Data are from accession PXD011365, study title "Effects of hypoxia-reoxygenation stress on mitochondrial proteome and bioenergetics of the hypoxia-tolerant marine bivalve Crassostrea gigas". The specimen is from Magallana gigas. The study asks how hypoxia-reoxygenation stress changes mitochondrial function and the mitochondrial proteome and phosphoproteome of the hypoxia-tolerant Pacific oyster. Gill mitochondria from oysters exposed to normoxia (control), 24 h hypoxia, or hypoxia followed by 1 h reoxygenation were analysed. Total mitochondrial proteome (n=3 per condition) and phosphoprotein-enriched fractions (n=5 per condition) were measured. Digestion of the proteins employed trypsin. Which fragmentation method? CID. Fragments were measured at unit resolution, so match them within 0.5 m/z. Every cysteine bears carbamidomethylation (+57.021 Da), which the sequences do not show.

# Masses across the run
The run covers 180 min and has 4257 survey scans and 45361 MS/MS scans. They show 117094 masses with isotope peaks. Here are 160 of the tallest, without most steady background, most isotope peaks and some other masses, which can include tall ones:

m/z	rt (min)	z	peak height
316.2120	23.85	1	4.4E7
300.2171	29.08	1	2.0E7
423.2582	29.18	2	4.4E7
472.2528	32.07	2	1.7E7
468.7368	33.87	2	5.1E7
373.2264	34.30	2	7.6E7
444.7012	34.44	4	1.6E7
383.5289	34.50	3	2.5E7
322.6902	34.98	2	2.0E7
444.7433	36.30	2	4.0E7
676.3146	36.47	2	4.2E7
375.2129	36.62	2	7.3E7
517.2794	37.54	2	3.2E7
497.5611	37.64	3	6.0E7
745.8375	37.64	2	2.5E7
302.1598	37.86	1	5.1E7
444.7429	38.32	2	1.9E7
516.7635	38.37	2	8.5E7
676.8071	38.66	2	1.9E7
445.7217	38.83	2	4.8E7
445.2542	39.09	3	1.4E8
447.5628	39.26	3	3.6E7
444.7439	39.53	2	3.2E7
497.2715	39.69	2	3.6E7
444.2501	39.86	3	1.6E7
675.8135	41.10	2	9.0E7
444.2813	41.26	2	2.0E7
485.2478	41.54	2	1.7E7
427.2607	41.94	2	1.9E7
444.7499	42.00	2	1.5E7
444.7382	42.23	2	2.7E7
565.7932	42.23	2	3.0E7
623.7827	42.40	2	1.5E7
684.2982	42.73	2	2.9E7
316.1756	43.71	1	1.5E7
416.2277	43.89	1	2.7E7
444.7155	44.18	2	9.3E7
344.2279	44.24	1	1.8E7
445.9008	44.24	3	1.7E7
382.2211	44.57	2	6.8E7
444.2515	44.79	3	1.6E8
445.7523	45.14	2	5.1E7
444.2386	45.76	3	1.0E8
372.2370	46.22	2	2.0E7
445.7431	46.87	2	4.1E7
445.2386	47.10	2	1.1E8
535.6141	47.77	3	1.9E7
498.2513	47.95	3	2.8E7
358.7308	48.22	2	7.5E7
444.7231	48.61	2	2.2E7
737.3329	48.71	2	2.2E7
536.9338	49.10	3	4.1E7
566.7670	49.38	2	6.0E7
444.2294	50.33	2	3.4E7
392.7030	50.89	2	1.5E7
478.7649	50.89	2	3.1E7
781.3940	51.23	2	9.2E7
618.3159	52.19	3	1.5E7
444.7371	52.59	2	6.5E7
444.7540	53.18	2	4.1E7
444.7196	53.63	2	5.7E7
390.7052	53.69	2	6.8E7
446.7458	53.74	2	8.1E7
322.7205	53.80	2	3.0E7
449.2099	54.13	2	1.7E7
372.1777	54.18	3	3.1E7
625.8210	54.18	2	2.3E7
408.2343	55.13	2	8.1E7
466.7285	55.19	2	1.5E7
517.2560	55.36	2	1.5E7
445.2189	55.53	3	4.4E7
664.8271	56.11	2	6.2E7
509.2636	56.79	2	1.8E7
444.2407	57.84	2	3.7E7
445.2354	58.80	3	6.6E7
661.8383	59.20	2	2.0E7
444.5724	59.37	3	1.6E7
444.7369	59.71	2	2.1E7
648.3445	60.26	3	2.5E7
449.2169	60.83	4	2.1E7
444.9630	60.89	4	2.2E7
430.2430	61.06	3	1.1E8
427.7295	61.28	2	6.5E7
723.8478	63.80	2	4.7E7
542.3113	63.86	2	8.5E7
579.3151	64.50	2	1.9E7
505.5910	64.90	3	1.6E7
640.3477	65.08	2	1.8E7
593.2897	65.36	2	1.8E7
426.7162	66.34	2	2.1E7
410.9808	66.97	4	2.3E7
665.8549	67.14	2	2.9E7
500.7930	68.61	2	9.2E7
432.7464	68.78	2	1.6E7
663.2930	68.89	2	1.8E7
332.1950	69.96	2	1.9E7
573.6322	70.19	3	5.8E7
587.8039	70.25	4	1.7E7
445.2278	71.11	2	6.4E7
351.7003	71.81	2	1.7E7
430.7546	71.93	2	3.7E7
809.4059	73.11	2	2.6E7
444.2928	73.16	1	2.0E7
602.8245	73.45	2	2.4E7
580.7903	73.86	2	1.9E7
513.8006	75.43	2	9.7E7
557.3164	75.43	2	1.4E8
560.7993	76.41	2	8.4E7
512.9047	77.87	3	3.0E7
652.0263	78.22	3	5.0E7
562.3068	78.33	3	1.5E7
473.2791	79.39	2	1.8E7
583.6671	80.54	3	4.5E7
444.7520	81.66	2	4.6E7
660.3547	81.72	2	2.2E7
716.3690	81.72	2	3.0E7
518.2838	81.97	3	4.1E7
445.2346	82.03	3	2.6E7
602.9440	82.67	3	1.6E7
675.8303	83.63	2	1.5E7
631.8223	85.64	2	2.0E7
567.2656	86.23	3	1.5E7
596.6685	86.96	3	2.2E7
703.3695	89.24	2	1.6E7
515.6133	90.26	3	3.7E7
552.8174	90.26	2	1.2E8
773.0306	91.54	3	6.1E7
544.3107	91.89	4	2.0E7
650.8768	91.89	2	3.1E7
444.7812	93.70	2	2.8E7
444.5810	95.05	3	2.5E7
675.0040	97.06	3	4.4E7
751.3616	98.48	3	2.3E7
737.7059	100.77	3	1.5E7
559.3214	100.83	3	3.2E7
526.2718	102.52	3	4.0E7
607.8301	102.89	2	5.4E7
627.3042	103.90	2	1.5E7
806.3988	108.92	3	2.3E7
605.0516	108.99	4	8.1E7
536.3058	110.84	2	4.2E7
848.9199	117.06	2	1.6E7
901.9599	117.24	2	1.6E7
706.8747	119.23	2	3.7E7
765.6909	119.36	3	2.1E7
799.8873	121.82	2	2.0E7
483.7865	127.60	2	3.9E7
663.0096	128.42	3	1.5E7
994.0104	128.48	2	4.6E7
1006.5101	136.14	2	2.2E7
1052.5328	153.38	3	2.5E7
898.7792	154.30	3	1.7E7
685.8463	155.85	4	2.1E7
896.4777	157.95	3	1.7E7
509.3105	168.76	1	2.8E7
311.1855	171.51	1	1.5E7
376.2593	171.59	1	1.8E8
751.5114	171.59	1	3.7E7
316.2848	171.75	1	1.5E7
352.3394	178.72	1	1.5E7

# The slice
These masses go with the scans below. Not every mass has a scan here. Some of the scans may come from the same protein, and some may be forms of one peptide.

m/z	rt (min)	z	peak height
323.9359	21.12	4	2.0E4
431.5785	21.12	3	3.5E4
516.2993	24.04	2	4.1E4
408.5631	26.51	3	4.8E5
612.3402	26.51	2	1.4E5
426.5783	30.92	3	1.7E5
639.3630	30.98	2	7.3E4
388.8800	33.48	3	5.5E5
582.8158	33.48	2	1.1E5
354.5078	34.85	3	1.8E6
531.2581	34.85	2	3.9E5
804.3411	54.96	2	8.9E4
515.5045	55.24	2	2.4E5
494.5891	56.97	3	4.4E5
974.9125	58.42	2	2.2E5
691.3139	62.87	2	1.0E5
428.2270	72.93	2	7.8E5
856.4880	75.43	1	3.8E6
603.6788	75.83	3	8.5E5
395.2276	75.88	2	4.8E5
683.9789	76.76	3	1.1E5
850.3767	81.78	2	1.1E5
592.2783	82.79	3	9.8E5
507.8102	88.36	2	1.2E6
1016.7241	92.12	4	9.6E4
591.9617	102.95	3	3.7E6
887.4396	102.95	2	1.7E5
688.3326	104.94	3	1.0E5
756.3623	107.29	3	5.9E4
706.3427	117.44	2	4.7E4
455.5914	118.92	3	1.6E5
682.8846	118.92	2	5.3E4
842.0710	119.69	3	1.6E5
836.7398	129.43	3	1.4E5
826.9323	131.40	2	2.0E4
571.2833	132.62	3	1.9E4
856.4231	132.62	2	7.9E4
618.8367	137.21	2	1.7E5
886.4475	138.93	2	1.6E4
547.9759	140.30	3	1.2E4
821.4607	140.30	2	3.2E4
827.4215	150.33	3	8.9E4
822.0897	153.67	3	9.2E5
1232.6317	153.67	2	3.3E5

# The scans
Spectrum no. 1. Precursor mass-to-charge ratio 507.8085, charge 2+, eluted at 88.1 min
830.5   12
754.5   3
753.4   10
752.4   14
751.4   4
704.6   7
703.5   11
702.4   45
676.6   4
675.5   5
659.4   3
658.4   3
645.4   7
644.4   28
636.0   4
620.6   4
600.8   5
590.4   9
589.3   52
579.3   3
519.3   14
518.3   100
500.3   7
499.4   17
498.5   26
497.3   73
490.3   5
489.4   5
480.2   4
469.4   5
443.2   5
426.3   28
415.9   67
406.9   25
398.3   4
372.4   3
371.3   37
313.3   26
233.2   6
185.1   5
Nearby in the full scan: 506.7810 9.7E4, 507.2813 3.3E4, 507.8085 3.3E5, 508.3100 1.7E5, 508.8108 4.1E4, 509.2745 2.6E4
Peaks accounted for:
* 518.3 = y4
* 497.3 = b5
* 415.9 = y7(2+)
* 589.3 = y5
* 702.4 = y6
* 371.3 = y3
* 644.4 = b6
* 426.3 = b4
* 498.5 = b5 13C
* 313.3 = b3
* 519.3 = y4 13C
* 830.5 = y7
* 703.5 = y6 13C
* 590.4 = y5 13C
* 645.4 = b6 13C
* 185.1 = b2
* 469.4 = a5
* 480.2 = b5-17
* 398.3 = a4
* 372.4 = y3 13C
Candidate: AIQIAFPVR [0.99]

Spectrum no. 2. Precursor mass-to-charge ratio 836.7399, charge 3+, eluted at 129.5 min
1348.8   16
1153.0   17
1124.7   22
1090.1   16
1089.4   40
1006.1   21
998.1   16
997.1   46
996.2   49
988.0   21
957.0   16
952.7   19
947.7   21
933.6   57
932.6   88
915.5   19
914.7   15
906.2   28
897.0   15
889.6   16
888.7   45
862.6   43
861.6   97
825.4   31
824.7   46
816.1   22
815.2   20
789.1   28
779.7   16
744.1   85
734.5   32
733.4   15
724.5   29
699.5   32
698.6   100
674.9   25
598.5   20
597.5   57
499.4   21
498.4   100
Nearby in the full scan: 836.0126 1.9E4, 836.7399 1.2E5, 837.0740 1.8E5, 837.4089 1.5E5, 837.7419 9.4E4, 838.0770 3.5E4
Peaks accounted for:
* 698.6 = y6
* 498.4 = y4
* 861.6 = y7
* 932.6 = y8
* 933.6 = y8 13C
* 597.5 = y5
* 996.2 = y17(2+)
* 824.7 = b14(2+)
* 888.7 = y15(2+)
* 862.6 = y7 13C
* 1089.4 = y18(2+)
* 699.5 = y6 13C
* 789.1 = b13(2+)
* 906.2 = b15(2+)
* 1124.7 = y19(2+)
* 947.7 = b16-18(2+)
* 499.4 = y4 13C
* 1006.1 = b17(2+)
* 598.5 = y5 13C
* 915.5 = y8-17
* 952.7 = y16(2+)
* 733.4 = b6
* 897.0 = b15-18(2+)
Candidate: EMAWSKPGWDECVAYTVPLIR [0.99]

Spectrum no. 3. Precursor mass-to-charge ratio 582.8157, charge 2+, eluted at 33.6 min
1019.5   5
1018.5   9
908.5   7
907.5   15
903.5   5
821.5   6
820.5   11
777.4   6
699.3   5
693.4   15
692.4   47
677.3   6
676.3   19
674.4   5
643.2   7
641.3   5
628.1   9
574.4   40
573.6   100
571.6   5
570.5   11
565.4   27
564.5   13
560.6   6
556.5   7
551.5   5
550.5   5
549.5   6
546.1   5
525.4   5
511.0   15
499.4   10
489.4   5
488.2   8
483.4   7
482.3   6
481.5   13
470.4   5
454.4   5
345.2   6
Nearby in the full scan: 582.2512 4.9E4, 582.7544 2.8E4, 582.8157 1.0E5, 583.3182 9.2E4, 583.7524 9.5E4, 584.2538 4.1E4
Peaks accounted for:
* 573.6 = p-18(2+)
* 692.4 = y6
* 511.0 = y9(2+)
* 907.5 = y8
* 693.4 = y6 13C
* 570.5 = b6
* 820.5 = y7
* 1018.5 = b10
* 908.5 = y8 13C
* 345.2 = b4
* 821.5 = y7 13C
* 454.4 = y8(2+)
* 1019.5 = b10 13C
* 571.6 = b6 13C
* 903.5 = b9
* 674.4 = y6-18
Candidate: GSLSKPLGYDK [0.99]

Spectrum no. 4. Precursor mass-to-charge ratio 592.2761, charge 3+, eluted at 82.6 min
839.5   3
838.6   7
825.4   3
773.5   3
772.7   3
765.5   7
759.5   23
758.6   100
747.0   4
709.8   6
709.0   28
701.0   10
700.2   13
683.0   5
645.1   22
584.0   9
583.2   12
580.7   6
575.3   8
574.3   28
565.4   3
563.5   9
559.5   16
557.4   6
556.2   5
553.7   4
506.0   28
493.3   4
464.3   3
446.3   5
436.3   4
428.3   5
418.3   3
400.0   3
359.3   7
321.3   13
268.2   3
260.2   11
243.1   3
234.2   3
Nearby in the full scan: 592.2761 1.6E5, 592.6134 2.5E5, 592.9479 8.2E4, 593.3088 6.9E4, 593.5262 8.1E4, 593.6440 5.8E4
Peaks accounted for:
* 758.6 = y12(2+)
* 506.0 = y8(2+)
* 709.0 = y11(2+)
* 645.1 = y10(2+)
* 559.5 = y13(3+)
* 700.2 = y11-18(2+)
* 260.2 = b2
* 563.5 = y9(2+)
* 838.6 = y13(2+)
* 765.5 = b6
* 359.3 = b3
* 418.3 = y3-17
Candidate: VCVQYDPDHPEFLR [0.99]

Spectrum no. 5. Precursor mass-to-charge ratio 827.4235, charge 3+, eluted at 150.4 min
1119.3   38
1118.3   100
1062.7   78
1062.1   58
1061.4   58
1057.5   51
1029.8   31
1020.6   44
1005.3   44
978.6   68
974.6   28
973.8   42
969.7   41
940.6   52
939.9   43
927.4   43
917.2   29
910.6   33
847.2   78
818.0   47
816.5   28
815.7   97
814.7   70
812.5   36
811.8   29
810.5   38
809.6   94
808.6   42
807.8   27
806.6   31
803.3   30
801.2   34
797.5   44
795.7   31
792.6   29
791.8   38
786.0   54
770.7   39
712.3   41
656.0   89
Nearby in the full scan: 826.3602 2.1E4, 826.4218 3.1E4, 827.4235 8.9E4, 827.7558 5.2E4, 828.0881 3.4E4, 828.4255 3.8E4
Peaks accounted for:
* 656.0 = b12(2+)
* 978.6 = y17(2+)
* 786.0 = b14(2+)
* 1057.5 = y9
* 797.5 = y7
* 910.6 = y8
* 1029.8 = b19(2+)
Candidate: NPEIAPVM[Oxidation]TNNLLFIDTSAFTR [0.90]

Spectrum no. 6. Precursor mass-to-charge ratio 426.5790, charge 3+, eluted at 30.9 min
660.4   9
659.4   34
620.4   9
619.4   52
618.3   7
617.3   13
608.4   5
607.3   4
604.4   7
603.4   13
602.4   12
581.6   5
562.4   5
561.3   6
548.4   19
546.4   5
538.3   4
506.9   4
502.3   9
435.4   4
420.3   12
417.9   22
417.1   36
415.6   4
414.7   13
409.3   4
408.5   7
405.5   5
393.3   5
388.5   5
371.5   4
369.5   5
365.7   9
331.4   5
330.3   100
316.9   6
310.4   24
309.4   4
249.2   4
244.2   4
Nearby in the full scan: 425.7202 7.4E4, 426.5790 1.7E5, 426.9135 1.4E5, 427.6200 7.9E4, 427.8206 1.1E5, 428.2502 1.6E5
Peaks accounted for:
* 330.3 = y6(2+)
* 619.4 = b6
* 417.1 = b4-18
* 659.4 = y6
* 310.4 = b6(2+)
* 548.4 = b5
* 660.4 = y6 13C
* 365.7 = y7(2+)
* 620.4 = b6 13C
* 435.4 = b4
Candidate: HVVVLAPESQAK [0.90]

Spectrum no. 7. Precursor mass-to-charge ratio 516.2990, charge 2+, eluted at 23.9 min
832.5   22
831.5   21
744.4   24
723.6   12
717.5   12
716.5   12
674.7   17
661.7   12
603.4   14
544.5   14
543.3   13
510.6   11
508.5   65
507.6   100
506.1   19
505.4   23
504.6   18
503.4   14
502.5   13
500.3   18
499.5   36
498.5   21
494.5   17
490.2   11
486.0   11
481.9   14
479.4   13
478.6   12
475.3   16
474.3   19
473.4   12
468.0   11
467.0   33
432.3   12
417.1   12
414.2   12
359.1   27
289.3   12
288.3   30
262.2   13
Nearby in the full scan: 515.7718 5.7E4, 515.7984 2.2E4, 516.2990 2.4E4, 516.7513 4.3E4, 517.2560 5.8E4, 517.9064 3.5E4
Peaks accounted for: -
Candidate: none found

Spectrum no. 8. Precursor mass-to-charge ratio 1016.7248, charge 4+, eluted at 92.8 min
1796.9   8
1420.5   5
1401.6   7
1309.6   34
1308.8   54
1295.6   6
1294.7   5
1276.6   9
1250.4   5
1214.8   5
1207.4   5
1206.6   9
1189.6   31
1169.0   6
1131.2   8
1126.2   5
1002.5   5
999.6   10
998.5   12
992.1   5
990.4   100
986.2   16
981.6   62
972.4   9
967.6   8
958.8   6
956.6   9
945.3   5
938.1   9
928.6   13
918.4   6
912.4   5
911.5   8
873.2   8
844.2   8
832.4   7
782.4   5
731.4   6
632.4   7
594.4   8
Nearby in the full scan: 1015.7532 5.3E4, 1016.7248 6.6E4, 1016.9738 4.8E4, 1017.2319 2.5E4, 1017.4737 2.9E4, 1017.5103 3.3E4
Peaks accounted for: -
Candidate: no confident match

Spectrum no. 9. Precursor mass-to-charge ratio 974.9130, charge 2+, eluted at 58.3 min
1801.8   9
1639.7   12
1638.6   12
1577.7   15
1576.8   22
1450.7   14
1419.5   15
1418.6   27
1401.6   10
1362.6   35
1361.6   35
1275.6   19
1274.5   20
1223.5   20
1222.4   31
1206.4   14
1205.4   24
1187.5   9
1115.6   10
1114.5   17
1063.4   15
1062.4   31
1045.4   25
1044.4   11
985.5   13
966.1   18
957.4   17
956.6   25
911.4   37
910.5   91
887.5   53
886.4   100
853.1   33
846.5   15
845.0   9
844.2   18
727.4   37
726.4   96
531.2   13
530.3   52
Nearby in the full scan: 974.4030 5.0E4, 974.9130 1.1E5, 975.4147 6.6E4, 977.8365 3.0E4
Peaks accounted for: -
Candidate: no reliable match

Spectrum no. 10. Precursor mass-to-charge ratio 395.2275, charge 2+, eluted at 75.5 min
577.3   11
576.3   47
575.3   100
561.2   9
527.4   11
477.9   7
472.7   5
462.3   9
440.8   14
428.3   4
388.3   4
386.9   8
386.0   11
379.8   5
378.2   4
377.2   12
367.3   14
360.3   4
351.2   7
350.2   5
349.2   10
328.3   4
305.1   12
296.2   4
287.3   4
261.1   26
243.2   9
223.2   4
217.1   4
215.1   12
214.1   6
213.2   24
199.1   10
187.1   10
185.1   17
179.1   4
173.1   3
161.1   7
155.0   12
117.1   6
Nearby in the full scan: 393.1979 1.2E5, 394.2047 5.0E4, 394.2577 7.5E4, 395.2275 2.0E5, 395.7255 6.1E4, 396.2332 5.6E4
Peaks accounted for: -
Candidate: no peptide assigned

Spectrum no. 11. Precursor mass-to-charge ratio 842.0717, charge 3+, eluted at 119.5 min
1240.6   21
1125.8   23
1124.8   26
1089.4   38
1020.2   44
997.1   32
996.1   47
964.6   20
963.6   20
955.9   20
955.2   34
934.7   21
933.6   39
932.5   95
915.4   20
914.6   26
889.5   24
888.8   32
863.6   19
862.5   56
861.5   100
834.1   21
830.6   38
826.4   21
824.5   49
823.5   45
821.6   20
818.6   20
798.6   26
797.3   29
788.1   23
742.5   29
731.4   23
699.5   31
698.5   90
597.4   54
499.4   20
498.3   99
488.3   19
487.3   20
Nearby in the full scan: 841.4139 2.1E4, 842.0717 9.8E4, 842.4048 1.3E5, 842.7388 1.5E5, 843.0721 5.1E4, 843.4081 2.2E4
Relative to scan 2, the neutral mass is about 16.00 Da heavier. Recurring here: scan 2's y4, y5, y6, y7, y8, y15(2+), y17(2+) and y19(2+). Moved by the same mass, divided by the ion's charge: scan 2's b13(2+) to 797.3.
Peaks accounted for:
* 861.5 = y7
* 498.3 = y4
* 932.5 = y8
* 698.5 = y6
* 862.5 = y7 13C
* 597.4 = y5
* 996.1 = y17(2+)
* 823.5 = b14-18(2+)
* 933.6 = y8 13C
* 1089.4 = y18(2+) or b9
* 888.8 = y15(2+)
* 699.5 = y6 13C
* 797.3 = b13(2+)
* 1124.8 = y19(2+)
* 731.4 = b6-18
* 499.4 = y4 13C
* 955.9 = b16-17(2+) or b16-18(2+)
Candidate: EM[Oxidation]AWSKPGWDECVAYTVPLIR [0.90]

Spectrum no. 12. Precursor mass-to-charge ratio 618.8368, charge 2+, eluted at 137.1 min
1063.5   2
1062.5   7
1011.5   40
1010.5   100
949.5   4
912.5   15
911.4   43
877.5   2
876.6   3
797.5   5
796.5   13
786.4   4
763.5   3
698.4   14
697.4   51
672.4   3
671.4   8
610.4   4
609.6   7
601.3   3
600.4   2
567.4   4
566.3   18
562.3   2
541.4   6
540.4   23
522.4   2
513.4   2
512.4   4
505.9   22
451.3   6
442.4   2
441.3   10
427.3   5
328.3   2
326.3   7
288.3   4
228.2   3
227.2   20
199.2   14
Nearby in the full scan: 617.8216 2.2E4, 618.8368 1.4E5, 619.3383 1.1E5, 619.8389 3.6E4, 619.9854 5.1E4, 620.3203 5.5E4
Peaks accounted for:
* 1010.5 = y8
* 697.4 = y5
* 911.4 = y7
* 1011.5 = y8 13C
* 540.4 = b5
* 505.9 = y8(2+)
* 227.2 = b2
* 566.3 = y4
* 912.5 = y7 13C
* 199.2 = a2
* 698.4 = y5 13C
* 796.5 = y6
* 441.3 = b4
* 671.4 = b6
* 1062.5 = b9
* 326.3 = b3
* 451.3 = y3
* 541.4 = b5 13C
* 797.5 = y6 13C
* 512.4 = a5
* 949.5 = b8
* 786.4 = b7
* 567.4 = y4 13C
* 288.3 = y2
* 672.4 = b6 13C
* 442.4 = b4 13C
* 1063.5 = b9 13C
* 522.4 = b5-18
Candidate: LIVDVMDYIR [0.99]

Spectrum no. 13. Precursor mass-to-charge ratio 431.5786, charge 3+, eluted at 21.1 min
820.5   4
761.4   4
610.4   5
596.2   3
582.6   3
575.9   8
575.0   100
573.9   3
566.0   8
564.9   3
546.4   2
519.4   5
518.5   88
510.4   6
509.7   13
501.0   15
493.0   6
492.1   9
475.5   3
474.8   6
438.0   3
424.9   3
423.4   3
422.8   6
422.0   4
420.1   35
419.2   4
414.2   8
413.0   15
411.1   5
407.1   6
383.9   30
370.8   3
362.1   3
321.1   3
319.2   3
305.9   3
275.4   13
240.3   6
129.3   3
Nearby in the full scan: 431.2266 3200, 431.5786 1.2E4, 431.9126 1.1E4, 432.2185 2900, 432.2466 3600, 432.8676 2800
Relative to scan 3, this peptide measures about 128.10 Da heavier. Shifted by that mass, divided by the ion's charge: that scan's y6 to 820.5 (y7 here), y8(2+) to 518.5 (y9(2+) here), y9(2+) to 575.0 (y10(2+) here).
Peaks accounted for:
* 575.0 = y10(2+)
* 518.5 = y9(2+)
* 383.9 = y10(3+)
* 413.0 = y11(3+)
* 501.0 = b10-18(2+)
* 509.7 = b10(2+) or y9-18(2+)
* 275.4 = y2
* 474.8 = y8(2+)
* 610.4 = y5
* 820.5 = y7
* 573.9 = b11(2+)
* 370.8 = b8(2+)
Candidate: GSLSKPLGYDKK [0.99]

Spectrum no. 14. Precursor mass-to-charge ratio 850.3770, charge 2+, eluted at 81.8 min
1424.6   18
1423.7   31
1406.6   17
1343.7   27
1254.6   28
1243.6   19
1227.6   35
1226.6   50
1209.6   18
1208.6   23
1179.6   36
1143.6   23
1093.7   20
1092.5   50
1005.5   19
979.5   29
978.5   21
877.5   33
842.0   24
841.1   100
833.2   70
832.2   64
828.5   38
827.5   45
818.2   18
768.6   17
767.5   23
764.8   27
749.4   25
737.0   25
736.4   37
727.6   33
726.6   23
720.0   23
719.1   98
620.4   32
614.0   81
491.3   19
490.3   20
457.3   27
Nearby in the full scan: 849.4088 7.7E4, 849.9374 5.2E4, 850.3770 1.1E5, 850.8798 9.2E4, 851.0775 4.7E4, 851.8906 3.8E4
Peaks accounted for:
* 841.1 = p-18(2+)
* 1226.6 = b10-17
* 1092.5 = y8
* 1179.6 = y9
* 1227.6 = b10-17 13C
* 877.5 = y6
* 620.4 = y4
* 1423.7 = y11
* 457.3 = y3
* 749.4 = y5
* 1093.7 = y8 13C
* 1243.6 = b10
* 1005.5 = y7
* 1424.6 = y11 13C
* 1406.6 = b11
Candidate: LYDESSQQEYYFK [0.99]

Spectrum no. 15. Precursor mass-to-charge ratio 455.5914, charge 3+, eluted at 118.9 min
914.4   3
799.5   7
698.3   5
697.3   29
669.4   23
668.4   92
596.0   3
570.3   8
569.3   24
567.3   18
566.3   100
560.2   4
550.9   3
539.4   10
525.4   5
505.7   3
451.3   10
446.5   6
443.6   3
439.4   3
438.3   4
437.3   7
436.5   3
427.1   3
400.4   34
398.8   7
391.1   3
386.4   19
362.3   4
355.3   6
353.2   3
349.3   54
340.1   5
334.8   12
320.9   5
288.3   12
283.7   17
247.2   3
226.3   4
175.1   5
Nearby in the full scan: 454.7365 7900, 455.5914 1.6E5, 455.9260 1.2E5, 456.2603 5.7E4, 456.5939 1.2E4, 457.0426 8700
Compared with scan 12, this peptide measures about 128.09 Da heavier. Recurring here: scan 12's y2, y3, y4, y5 and y8(2+). Moved by the same mass: scan 12's b2 to 355.3 (b3 here), b4 to 569.3 (b5 here), b5 to 668.4 (b6 here), b6 to 799.5 (b7 here), b7 to 914.4 (b8 here).
Peaks accounted for:
* 566.3 = y4
* 668.4 = b6
* 349.3 = y5(2+)
* 400.4 = b7(2+)
* 697.3 = y5
* 569.3 = b5
* 669.4 = b6 13C
* 567.3 = y4 13C
* 283.7 = y4(2+)
* 288.3 = y2
* 334.8 = b6(2+)
* 539.4 = b9(2+)
* 451.3 = y3
* 570.3 = b5 13C
* 398.8 = y6(2+)
* 437.3 = b4-17
* 799.5 = b7
* 355.3 = b3
* 698.3 = y5 13C
* 175.1 = y1
* 340.1 = y5-18(2+)
* 226.3 = y3(2+)
* 596.0 = b10(2+)
* 505.7 = y8(2+)
* 914.4 = b8
Candidate: KLIVDVMDYIR [0.99]

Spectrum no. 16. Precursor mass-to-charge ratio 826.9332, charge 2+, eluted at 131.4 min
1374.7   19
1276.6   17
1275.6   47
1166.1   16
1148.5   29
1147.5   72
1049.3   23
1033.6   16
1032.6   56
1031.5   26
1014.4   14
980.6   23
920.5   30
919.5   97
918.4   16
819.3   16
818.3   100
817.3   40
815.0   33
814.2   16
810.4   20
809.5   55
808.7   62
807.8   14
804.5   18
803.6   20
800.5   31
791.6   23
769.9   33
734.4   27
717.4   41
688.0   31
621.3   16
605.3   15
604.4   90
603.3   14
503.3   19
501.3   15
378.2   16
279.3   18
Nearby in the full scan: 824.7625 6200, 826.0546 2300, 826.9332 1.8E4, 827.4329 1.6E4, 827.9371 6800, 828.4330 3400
Peaks accounted for:
* 919.5 = y8
* 604.4 = y5
* 1147.5 = y10
* 1032.6 = y9
* 1275.6 = y11
* 717.4 = y6
* 688.0 = y12(2+)
* 920.5 = y8 13C
* 1148.5 = y10 13C
* 734.4 = b6
* 1031.5 = b9-18
* 1374.7 = y12
* 503.3 = y4
* 279.3 = b2
* 1276.6 = y11 13C
* 378.2 = b3
* 621.3 = b5
* 918.4 = b8-18
* 1033.6 = y9 13C
* 605.3 = y5 13C
* 603.3 = b5-18
Candidate: MFVQDLTTITNEIK [0.99]

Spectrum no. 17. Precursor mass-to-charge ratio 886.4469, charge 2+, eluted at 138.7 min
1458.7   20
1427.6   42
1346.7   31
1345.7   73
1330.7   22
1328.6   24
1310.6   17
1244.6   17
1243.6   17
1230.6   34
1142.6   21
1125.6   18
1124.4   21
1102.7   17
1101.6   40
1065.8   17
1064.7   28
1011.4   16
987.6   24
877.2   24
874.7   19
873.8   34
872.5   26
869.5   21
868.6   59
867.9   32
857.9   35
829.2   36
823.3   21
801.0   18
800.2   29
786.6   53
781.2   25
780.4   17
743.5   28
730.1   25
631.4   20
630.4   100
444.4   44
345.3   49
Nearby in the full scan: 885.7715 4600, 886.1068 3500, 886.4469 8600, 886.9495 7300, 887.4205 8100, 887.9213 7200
Peaks accounted for:
* 630.4 = y5
* 1345.7 = y11
* 786.6 = y13(2+)
* 345.3 = y3
* 444.4 = y4
* 1427.6 = b12
* 1101.6 = y9
* 1230.6 = y10
* 1346.7 = y11 13C
* 743.5 = y6
* 872.5 = y7
* 730.1 = y12(2+)
* 1328.6 = b11
* 987.6 = y8
* 1142.6 = b10
* 1458.7 = y12
* 631.4 = y5 13C
* 1310.6 = b11-18
* 1102.7 = y9 13C
* 1011.4 = b9-18
Candidate: EALLDENDELWVGLR [0.99]

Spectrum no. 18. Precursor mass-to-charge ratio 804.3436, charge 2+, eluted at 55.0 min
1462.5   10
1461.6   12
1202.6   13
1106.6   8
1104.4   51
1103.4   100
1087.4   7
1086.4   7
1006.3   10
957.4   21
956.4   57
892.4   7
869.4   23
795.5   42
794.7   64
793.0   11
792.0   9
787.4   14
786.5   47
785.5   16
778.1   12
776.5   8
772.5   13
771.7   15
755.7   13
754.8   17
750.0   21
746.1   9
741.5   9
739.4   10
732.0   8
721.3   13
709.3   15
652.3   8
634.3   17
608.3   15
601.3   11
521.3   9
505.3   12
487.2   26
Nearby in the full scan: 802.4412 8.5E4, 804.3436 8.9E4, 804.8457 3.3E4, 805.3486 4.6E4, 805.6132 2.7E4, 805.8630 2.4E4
Peaks accounted for: -
Candidate: unassigned

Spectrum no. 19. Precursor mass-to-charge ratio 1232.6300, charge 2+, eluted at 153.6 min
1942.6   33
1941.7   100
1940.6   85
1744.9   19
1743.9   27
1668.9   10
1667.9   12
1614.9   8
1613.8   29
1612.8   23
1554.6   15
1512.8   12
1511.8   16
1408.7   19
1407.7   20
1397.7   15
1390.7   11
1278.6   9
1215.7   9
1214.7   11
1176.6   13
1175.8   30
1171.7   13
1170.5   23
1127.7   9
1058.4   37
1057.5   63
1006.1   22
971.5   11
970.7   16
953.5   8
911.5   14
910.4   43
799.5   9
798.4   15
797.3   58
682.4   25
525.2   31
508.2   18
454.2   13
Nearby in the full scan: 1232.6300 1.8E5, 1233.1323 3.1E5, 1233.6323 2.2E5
Against scan 5, the neutral mass is about 16.00 Da lighter. Shared peaks include scan 5's y7, y8 and y9. Shifted by that mass, divided by the ion's charge: that scan's y17(2+) to 970.7.
Peaks accounted for:
* 1057.5 = y9
* 797.3 = y7
* 910.4 = y8
* 1058.4 = y9 13C
* 525.2 = b5
* 1175.8 = y21(2+)
* 1613.8 = y14 13C
* 1743.9 = y15
* 682.4 = y6
* 1612.8 = y14
* 1170.5 = y10
* 1006.1 = y18(2+)
* 1407.7 = b13
* 1744.9 = y15 13C
* 1408.7 = b13 13C
* 508.2 = b5-17
* 970.7 = y17(2+)
* 1511.8 = y13
* 1397.7 = y12
* 1554.6 = b14
* 798.4 = y7 13C
* 911.5 = y8 13C
* 454.2 = b4
* 1171.7 = y10 13C
* 1667.9 = b15
* 1512.8 = y13 13C
* 1390.7 = b13-17
* 1668.9 = b15 13C
* 953.5 = b9
Candidate: NPEIAPVMTNNLLFIDTSAFTR [0.99]

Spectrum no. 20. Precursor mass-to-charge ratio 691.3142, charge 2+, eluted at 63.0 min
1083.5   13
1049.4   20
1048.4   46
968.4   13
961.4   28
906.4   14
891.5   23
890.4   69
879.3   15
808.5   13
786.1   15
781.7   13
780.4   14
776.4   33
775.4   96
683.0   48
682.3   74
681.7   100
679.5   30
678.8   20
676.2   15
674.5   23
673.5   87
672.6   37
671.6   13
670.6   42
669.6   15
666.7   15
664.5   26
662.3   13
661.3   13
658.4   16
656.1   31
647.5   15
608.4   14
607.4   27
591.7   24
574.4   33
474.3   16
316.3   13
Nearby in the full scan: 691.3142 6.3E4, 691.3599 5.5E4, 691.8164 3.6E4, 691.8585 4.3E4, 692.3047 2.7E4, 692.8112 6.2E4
Peaks accounted for:
* 775.4 = y7
* 682.3 = p-18(2+)
* 890.4 = y8
* 1048.4 = y10
* 574.4 = y11(2+)
* 776.4 = y7 13C
* 961.4 = y9
* 607.4 = b6
* 891.5 = y8 13C
* 1049.4 = y10 13C
* 474.3 = b5-18
* 608.4 = b6 13C
* 316.3 = b3-18
* 661.3 = y6-17
Candidate: FSVSADPEDATSR [0.99]

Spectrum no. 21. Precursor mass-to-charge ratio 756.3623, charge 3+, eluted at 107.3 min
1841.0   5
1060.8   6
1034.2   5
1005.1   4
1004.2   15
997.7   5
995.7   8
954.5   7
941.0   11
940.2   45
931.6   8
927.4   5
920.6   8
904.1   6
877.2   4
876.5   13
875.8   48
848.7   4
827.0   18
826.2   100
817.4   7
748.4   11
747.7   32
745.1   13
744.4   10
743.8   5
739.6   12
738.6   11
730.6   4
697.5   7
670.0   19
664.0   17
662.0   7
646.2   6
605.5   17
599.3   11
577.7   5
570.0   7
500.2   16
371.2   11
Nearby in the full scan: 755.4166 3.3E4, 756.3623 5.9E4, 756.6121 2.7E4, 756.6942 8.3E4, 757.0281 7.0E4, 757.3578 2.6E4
Peaks accounted for:
* 826.2 = y14(2+)
* 875.8 = y15(2+)
* 940.2 = y16(2+)
* 670.0 = y17(3+)
* 605.5 = y10(2+)
* 500.2 = b4-18
* 1004.2 = y17(2+)
* 599.3 = b5-18
* 371.2 = b3-18
* 931.6 = b16(2+)
* 570.0 = y9(2+)
* 697.5 = y12(2+)
* 662.0 = y11(2+)
* 927.4 = b8-18
Candidate: EMQEVEQALAAQKEEFQMK [0.99]

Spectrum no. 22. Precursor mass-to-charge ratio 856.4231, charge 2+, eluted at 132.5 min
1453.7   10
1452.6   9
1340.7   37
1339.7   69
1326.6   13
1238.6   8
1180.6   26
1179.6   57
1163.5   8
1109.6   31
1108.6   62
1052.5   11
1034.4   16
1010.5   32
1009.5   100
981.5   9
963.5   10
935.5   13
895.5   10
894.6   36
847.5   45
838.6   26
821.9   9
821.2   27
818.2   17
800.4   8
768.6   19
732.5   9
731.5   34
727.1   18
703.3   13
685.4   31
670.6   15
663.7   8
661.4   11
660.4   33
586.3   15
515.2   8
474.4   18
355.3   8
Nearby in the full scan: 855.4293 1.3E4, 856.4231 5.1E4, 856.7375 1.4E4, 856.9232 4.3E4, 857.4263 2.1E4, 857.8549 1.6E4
Peaks accounted for:
* 1009.5 = y8
* 1339.7 = y11
* 1108.6 = y9
* 1179.6 = y10
* 847.5 = p-18(2+)
* 1340.7 = y11 13C
* 894.6 = y7
* 731.5 = y6
* 660.4 = y5
* 1010.5 = y8 13C
* 685.4 = b7-18
* 1109.6 = y9 13C
* 1180.6 = y10 13C
* 768.6 = y13-18(2+)
* 727.1 = y12(2+)
* 474.4 = y4
* 818.2 = b8
* 1034.4 = b10-18
* 586.3 = b6-18
* 670.6 = y11(2+)
* 703.3 = b7
* 661.4 = y5 13C
* 1052.5 = b10
* 895.5 = y7 13C
* 963.5 = b9-18
* 732.5 = y6 13C
* 1452.6 = b13 or y12
* 981.5 = b9
* 800.4 = b8-18
* 355.3 = b4-18
* 1238.6 = b11
* 515.2 = b5-18
Candidate: TGTICAVDYAWDVLK [0.99]

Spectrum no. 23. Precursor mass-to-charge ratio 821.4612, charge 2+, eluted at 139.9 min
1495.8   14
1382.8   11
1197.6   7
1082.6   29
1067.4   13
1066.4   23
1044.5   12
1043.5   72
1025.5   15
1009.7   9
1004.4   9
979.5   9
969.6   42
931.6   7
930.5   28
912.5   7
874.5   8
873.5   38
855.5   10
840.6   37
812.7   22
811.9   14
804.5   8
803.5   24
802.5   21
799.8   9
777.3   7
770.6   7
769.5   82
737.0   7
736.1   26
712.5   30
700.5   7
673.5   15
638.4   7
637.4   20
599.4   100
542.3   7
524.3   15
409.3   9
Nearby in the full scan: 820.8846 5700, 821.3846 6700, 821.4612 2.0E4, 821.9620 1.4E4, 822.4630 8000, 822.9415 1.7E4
Peaks accounted for:
* 599.4 = y5
* 769.5 = y7
* 1043.5 = b10
* 969.6 = y9
* 873.5 = b8
* 840.6 = y8
* 712.5 = y6
* 1082.6 = y10
* 930.5 = b9
* 812.7 = p-18(2+)
* 802.5 = b7
* 673.5 = b6
* 1025.5 = b10-18
* 1495.8 = b14
* 1044.5 = b10 13C
* 1382.8 = b13
* 855.5 = b8-18
* 874.5 = b8 13C
* 770.6 = y7 13C
* 542.3 = b5-18
* 931.6 = b9 13C
* 912.5 = b9-18
Candidate: MVESLLEAGLPEIIK [0.99]

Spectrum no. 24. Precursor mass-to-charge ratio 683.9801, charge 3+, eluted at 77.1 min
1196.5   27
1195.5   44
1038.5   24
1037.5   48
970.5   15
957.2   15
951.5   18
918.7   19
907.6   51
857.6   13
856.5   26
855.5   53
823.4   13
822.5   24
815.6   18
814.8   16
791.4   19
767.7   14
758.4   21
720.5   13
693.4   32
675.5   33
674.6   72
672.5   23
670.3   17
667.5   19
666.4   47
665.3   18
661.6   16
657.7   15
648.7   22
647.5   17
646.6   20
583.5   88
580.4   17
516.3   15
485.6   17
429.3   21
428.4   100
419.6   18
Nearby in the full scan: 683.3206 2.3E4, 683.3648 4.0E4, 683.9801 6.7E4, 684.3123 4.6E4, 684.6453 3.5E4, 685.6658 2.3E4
Peaks accounted for:
* 428.4 = y8(2+)
* 855.5 = y8
* 907.6 = y16(2+)
* 1195.5 = b10
* 693.4 = b6
* 1196.5 = b10 13C
* 856.5 = y8 13C
* 822.5 = b7
* 758.4 = y7
* 951.5 = b8
* 580.4 = b5
* 670.3 = y6-17 or y12-18(2+)
* 970.5 = y9
* 516.3 = y4
* 957.2 = y17(2+)
* 823.4 = b7 13C
Candidate: HVDDLIEEEDPAGNGFHR [0.99]

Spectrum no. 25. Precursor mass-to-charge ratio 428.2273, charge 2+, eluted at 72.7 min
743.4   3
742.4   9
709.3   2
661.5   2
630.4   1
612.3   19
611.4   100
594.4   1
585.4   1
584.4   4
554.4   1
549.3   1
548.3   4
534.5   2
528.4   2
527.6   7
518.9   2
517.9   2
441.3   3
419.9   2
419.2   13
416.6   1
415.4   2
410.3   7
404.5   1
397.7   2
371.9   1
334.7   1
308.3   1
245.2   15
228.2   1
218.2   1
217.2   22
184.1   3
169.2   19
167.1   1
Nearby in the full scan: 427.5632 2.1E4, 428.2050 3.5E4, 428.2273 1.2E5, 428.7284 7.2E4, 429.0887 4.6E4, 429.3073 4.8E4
Peaks accounted for:
* 611.4 = y5
* 217.2 = a2
* 612.3 = y5 13C
* 245.2 = b2
* 419.2 = p-18(2+)
* 742.4 = y6
* 743.4 = y6 13C
* 441.3 = y3
Candidate: LMGLYMK [0.99]

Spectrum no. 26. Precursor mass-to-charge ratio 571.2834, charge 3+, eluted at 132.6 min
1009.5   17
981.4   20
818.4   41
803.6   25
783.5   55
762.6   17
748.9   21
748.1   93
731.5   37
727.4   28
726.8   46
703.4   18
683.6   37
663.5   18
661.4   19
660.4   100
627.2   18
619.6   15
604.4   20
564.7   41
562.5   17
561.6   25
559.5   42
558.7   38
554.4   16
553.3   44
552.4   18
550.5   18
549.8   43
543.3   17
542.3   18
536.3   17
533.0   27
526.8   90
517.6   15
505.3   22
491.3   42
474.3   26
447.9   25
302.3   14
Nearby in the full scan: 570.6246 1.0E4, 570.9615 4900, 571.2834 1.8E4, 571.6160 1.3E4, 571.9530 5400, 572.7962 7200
Same neutral mass as scan 22, in a different charge state and at about the same time. Recurring here: that scan's b7, b8, b9, y4, y5, y6 and y8.
Peaks accounted for:
* 660.4 = y5
* 526.8 = b10(2+)
* 783.5 = b14(2+)
* 726.8 = b13(2+) or y12(2+)
* 491.3 = b9(2+)
* 818.4 = b8
* 731.5 = y6
* 474.3 = y4
* 447.9 = y7(2+)
* 505.3 = y8(2+)
* 604.4 = b6
* 981.4 = b9
* 661.4 = y5 13C
* 703.4 = b7
* 1009.5 = y8
Candidate: TGTICAVDYAWDVLK [0.99]

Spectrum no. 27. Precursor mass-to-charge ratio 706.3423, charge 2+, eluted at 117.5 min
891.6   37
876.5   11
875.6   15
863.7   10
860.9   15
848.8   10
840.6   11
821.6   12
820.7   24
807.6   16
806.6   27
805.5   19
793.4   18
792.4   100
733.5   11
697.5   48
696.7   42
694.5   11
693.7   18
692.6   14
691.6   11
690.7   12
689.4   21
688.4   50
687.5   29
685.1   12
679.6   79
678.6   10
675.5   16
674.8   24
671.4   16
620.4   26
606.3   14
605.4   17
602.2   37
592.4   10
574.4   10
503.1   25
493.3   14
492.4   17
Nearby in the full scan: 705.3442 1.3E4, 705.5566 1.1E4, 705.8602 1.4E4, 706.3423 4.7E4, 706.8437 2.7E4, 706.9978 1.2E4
Peaks accounted for:
* 792.4 = y6
* 679.6 = y5
* 697.5 = p-18(2+)
* 891.6 = y7
* 620.4 = b5
* 793.4 = y6 13C
* 733.5 = b6
Candidate: EYDLVLDM[Oxidation]LER [0.99]

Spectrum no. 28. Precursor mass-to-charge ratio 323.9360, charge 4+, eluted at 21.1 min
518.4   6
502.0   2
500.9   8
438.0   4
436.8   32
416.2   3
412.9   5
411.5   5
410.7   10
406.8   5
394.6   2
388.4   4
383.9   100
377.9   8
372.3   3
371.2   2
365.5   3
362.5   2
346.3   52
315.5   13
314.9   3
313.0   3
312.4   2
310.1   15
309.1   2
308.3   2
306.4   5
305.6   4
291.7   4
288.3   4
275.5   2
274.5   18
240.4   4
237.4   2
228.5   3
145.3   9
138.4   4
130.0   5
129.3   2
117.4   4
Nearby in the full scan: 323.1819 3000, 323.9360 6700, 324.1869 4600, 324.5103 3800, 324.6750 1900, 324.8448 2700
Peaks accounted for:
* 383.9 = y10(3+)
* 346.3 = y9(3+)
* 274.5 = y7(3+)
* 410.7 = y7(2+)
* 145.3 = b2
Candidate: GSLSKPLGYDKK [0.99]

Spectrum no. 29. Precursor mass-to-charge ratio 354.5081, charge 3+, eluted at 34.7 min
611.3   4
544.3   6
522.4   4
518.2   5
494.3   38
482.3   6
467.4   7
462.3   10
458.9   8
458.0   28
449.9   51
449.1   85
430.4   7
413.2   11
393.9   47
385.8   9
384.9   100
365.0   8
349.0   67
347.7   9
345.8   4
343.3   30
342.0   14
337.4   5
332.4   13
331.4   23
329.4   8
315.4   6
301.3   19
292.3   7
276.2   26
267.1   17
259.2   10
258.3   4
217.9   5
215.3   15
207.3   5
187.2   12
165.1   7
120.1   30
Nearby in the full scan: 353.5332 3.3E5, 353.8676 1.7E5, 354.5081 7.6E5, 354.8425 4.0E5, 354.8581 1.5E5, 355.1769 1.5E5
Peaks accounted for:
* 384.9 = b6-18(2+) or y6-18(2+)
* 393.9 = y6(2+) or b6(2+)
* 120.1 = F immonium
* 458.0 = y7(2+)
* 276.2 = y2 or b2
* 413.2 = y3
* 259.2 = b2-17 or y2-17
* 329.4 = y5(2+)
* 544.3 = y4
* 518.2 = b4
* 207.3 = y3(2+)
Candidate: FQELMHEK [0.98]

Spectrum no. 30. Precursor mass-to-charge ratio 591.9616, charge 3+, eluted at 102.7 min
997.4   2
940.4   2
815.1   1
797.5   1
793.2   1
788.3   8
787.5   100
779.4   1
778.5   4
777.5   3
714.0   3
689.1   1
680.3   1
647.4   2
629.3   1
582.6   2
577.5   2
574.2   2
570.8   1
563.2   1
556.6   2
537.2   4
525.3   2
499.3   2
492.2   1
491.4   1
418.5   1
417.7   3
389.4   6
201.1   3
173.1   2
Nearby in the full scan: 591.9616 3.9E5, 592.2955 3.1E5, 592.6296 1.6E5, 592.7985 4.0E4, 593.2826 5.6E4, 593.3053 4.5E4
Peaks accounted for:
* 787.5 = y13(2+)
* 389.4 = y6(2+)
* 778.5 = y13-18(2+)
* 417.7 = y7(2+)
* 714.0 = y12(2+)
* 201.1 = b2
* 777.5 = y6
* 525.3 = y13(3+)
* 173.1 = a2
* 940.4 = b8
* 997.4 = b9
Candidate: SIFDKSDFGPYEIQK [0.99]

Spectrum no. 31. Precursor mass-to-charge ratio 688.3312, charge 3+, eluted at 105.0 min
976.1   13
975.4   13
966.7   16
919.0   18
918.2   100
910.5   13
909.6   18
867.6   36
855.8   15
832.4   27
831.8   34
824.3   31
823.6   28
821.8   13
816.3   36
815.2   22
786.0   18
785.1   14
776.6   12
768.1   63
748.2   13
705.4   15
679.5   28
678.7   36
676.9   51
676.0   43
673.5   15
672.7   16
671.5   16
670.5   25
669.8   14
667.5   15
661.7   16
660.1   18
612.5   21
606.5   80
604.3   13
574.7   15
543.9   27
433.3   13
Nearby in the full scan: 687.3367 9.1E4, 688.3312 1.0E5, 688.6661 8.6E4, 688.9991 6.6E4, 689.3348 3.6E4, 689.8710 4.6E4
Peaks accounted for:
* 918.2 = y15(2+)
* 606.5 = b11-18(2+) or y15-18(3+)
* 768.1 = y12(2+)
* 867.6 = y14(2+)
* 816.3 = b8
* 831.8 = y13(2+)
* 612.5 = y15(3+)
* 660.1 = y10(2+)
* 574.7 = y8(2+)
* 705.4 = y5
* 975.4 = y16(2+)
Candidate: LDTAQSEAVKWENEWTR [0.99]

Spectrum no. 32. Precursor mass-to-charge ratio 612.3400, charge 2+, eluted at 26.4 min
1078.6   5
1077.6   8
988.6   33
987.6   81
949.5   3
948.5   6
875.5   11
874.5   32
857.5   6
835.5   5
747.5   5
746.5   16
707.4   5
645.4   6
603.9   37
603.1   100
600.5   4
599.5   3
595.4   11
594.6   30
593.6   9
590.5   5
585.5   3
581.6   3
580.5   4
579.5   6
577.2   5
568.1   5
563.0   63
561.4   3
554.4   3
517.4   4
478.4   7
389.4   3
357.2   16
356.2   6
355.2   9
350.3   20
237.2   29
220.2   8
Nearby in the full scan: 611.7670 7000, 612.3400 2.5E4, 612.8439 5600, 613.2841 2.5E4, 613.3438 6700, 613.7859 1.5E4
Peaks accounted for:
* 603.1 = p-18(2+)
* 987.6 = y8
* 563.0 = y9(2+)
* 988.6 = y8 13C
* 874.5 = y7
* 237.2 = b2
* 350.3 = b3
* 746.5 = y6
* 875.5 = y7 13C
* 1077.6 = b9
* 220.2 = b2-17
* 478.4 = b4
* 579.5 = b5
* 948.5 = b8
* 857.5 = y7-17
* 645.4 = y5
* 747.5 = y6 13C
* 1078.6 = b9 13C
* 707.4 = b6
* 835.5 = b7
* 517.4 = y4
* 561.4 = b5-18
* 389.4 = y3
* 949.5 = b8 13C
Candidate: VHLQTQQLEK [0.99]

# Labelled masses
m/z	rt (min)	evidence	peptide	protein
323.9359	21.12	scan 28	GSLSKPLGYDKK	28S ribosomal protein S22, mitochondrial (K1QDL4)
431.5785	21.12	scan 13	GSLSKPLGYDKK	28S ribosomal protein S22, mitochondrial (K1QDL4)
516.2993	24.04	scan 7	unassigned	-
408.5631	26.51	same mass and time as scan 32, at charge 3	VHLQTQQLEK	Mitochondrial dicarboxylate carrier (A0A8W8LGV1)
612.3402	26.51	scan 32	VHLQTQQLEK	Mitochondrial dicarboxylate carrier (A0A8W8LGV1)
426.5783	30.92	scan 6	HVVVLAPESQAK	Metabotropic glutamate receptor 2 (K1QQK5)
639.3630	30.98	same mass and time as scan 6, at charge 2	HVVVLAPESQAK	Metabotropic glutamate receptor 2 (K1QQK5)
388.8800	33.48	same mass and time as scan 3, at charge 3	GSLSKPLGYDK	28S ribosomal protein S22, mitochondrial (K1QDL4)
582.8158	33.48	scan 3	GSLSKPLGYDK	28S ribosomal protein S22, mitochondrial (K1QDL4)
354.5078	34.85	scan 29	FQELMHEK	NIPSNAP domain-containing protein (A0A8W8KDJ3)
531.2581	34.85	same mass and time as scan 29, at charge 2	FQELMHEK	NIPSNAP domain-containing protein (A0A8W8KDJ3)
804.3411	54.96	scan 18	unassigned	-
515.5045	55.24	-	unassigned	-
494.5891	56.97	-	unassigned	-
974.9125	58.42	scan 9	unassigned	-
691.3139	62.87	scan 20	FSVSADPEDATSR	Calponin-homology (CH) domain-containing protein (A0A8W8J0D5)
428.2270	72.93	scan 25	LMGLYMK	28S ribosomal protein S22, mitochondrial (K1QDL4)
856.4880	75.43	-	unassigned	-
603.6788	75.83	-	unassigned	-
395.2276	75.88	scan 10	unassigned	-
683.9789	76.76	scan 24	HVDDLIEEEDPAGNGFHR	protein-tyrosine-phosphatase (A0A8W8MWQ6)
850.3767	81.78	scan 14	LYDESSQQEYYFK	Uncharacterized protein (K1Q8J7)
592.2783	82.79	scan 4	VCVQYDPDHPEFLR	28S ribosomal protein S22, mitochondrial (K1QDL4)
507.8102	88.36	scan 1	AIQIAFPVR	28S ribosomal protein S22, mitochondrial (K1QDL4)
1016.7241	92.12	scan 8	unassigned	-
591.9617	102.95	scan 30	SIFDKSDFGPYEIQK	NIPSNAP domain-containing protein (A0A8W8KDJ3)
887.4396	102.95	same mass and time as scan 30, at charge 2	SIFDKSDFGPYEIQK	NIPSNAP domain-containing protein (A0A8W8KDJ3)
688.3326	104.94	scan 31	LDTAQSEAVKWENEWTR	DUF4200 domain-containing protein (A0A8W8KB25)
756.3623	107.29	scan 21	EMQEVEQALAAQKEEFQMK	DUF4200 domain-containing protein (A0A8W8KB25)
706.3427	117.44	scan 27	EYDLVLDM[Oxidation]LER	28S ribosomal protein S22, mitochondrial (K1QDL4)
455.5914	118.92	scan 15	KLIVDVMDYIR	28S ribosomal protein S22, mitochondrial (K1QDL4)
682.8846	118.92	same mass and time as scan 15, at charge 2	KLIVDVMDYIR	28S ribosomal protein S22, mitochondrial (K1QDL4)
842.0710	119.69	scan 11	EM[Oxidation]AWSKPGWDECVAYTVPLIR	NIPSNAP domain-containing protein (A0A8W8KDJ3)
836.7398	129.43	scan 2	EMAWSKPGWDECVAYTVPLIR	NIPSNAP domain-containing protein (A0A8W8KDJ3)
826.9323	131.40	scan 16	MFVQDLTTITNEIK	DUF4200 domain-containing protein (A0A8W8KB25)
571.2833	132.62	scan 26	TGTICAVDYAWDVLK	protein-tyrosine-phosphatase (A0A8W8MWQ6)
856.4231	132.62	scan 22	TGTICAVDYAWDVLK	protein-tyrosine-phosphatase (A0A8W8MWQ6)
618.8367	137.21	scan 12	LIVDVMDYIR	28S ribosomal protein S22, mitochondrial (K1QDL4)
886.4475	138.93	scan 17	EALLDENDELWVGLR	Syntaxin-binding protein 1 (A0A8W8LF28)
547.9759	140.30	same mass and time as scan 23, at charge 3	MVESLLEAGLPEIIK	28S ribosomal protein S22, mitochondrial (K1QDL4)
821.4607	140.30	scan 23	MVESLLEAGLPEIIK	28S ribosomal protein S22, mitochondrial (K1QDL4)
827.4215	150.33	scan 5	NPEIAPVM[Oxidation]TNNLLFIDTSAFTR	28S ribosomal protein S22, mitochondrial (K1QDL4)
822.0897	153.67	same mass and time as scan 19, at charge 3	NPEIAPVMTNNLLFIDTSAFTR	28S ribosomal protein S22, mitochondrial (K1QDL4)
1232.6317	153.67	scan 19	NPEIAPVMTNNLLFIDTSAFTR	28S ribosomal protein S22, mitochondrial (K1QDL4)

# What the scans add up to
- Scans 1, 3, 4, 5, 12, 13, 15, 19, 23, 25, 27 and 28: 10 peptides of 28S ribosomal protein S22, mitochondrial (CGI_10023637, K1QDL4, Magallana gigas). These scans cover residues 111-132, 162-170, 201-214, 251-272, 285-296, 301-307 and 320-334 of its 354 residues.
- Scans 2, 11, 29 and 30: 3 peptides of NIPSNAP domain-containing protein (A0A8W8KDJ3, Magallana gigas). These scans cover residues 58-72, 108-115 and 261-281 of its 297 residues.
- Scans 16, 21 and 31: 3 peptides of DUF4200 domain-containing protein (A0A8W8KB25, Magallana gigas). These scans cover residues 41-59, 220-236 and 284-297 of its 312 residues.
- Scans 22, 24 and 26: 2 peptides of protein-tyrosine-phosphatase (A0A8W8MWQ6, Magallana gigas). These scans cover residues 18-35 and 248-262 of its 843 residues.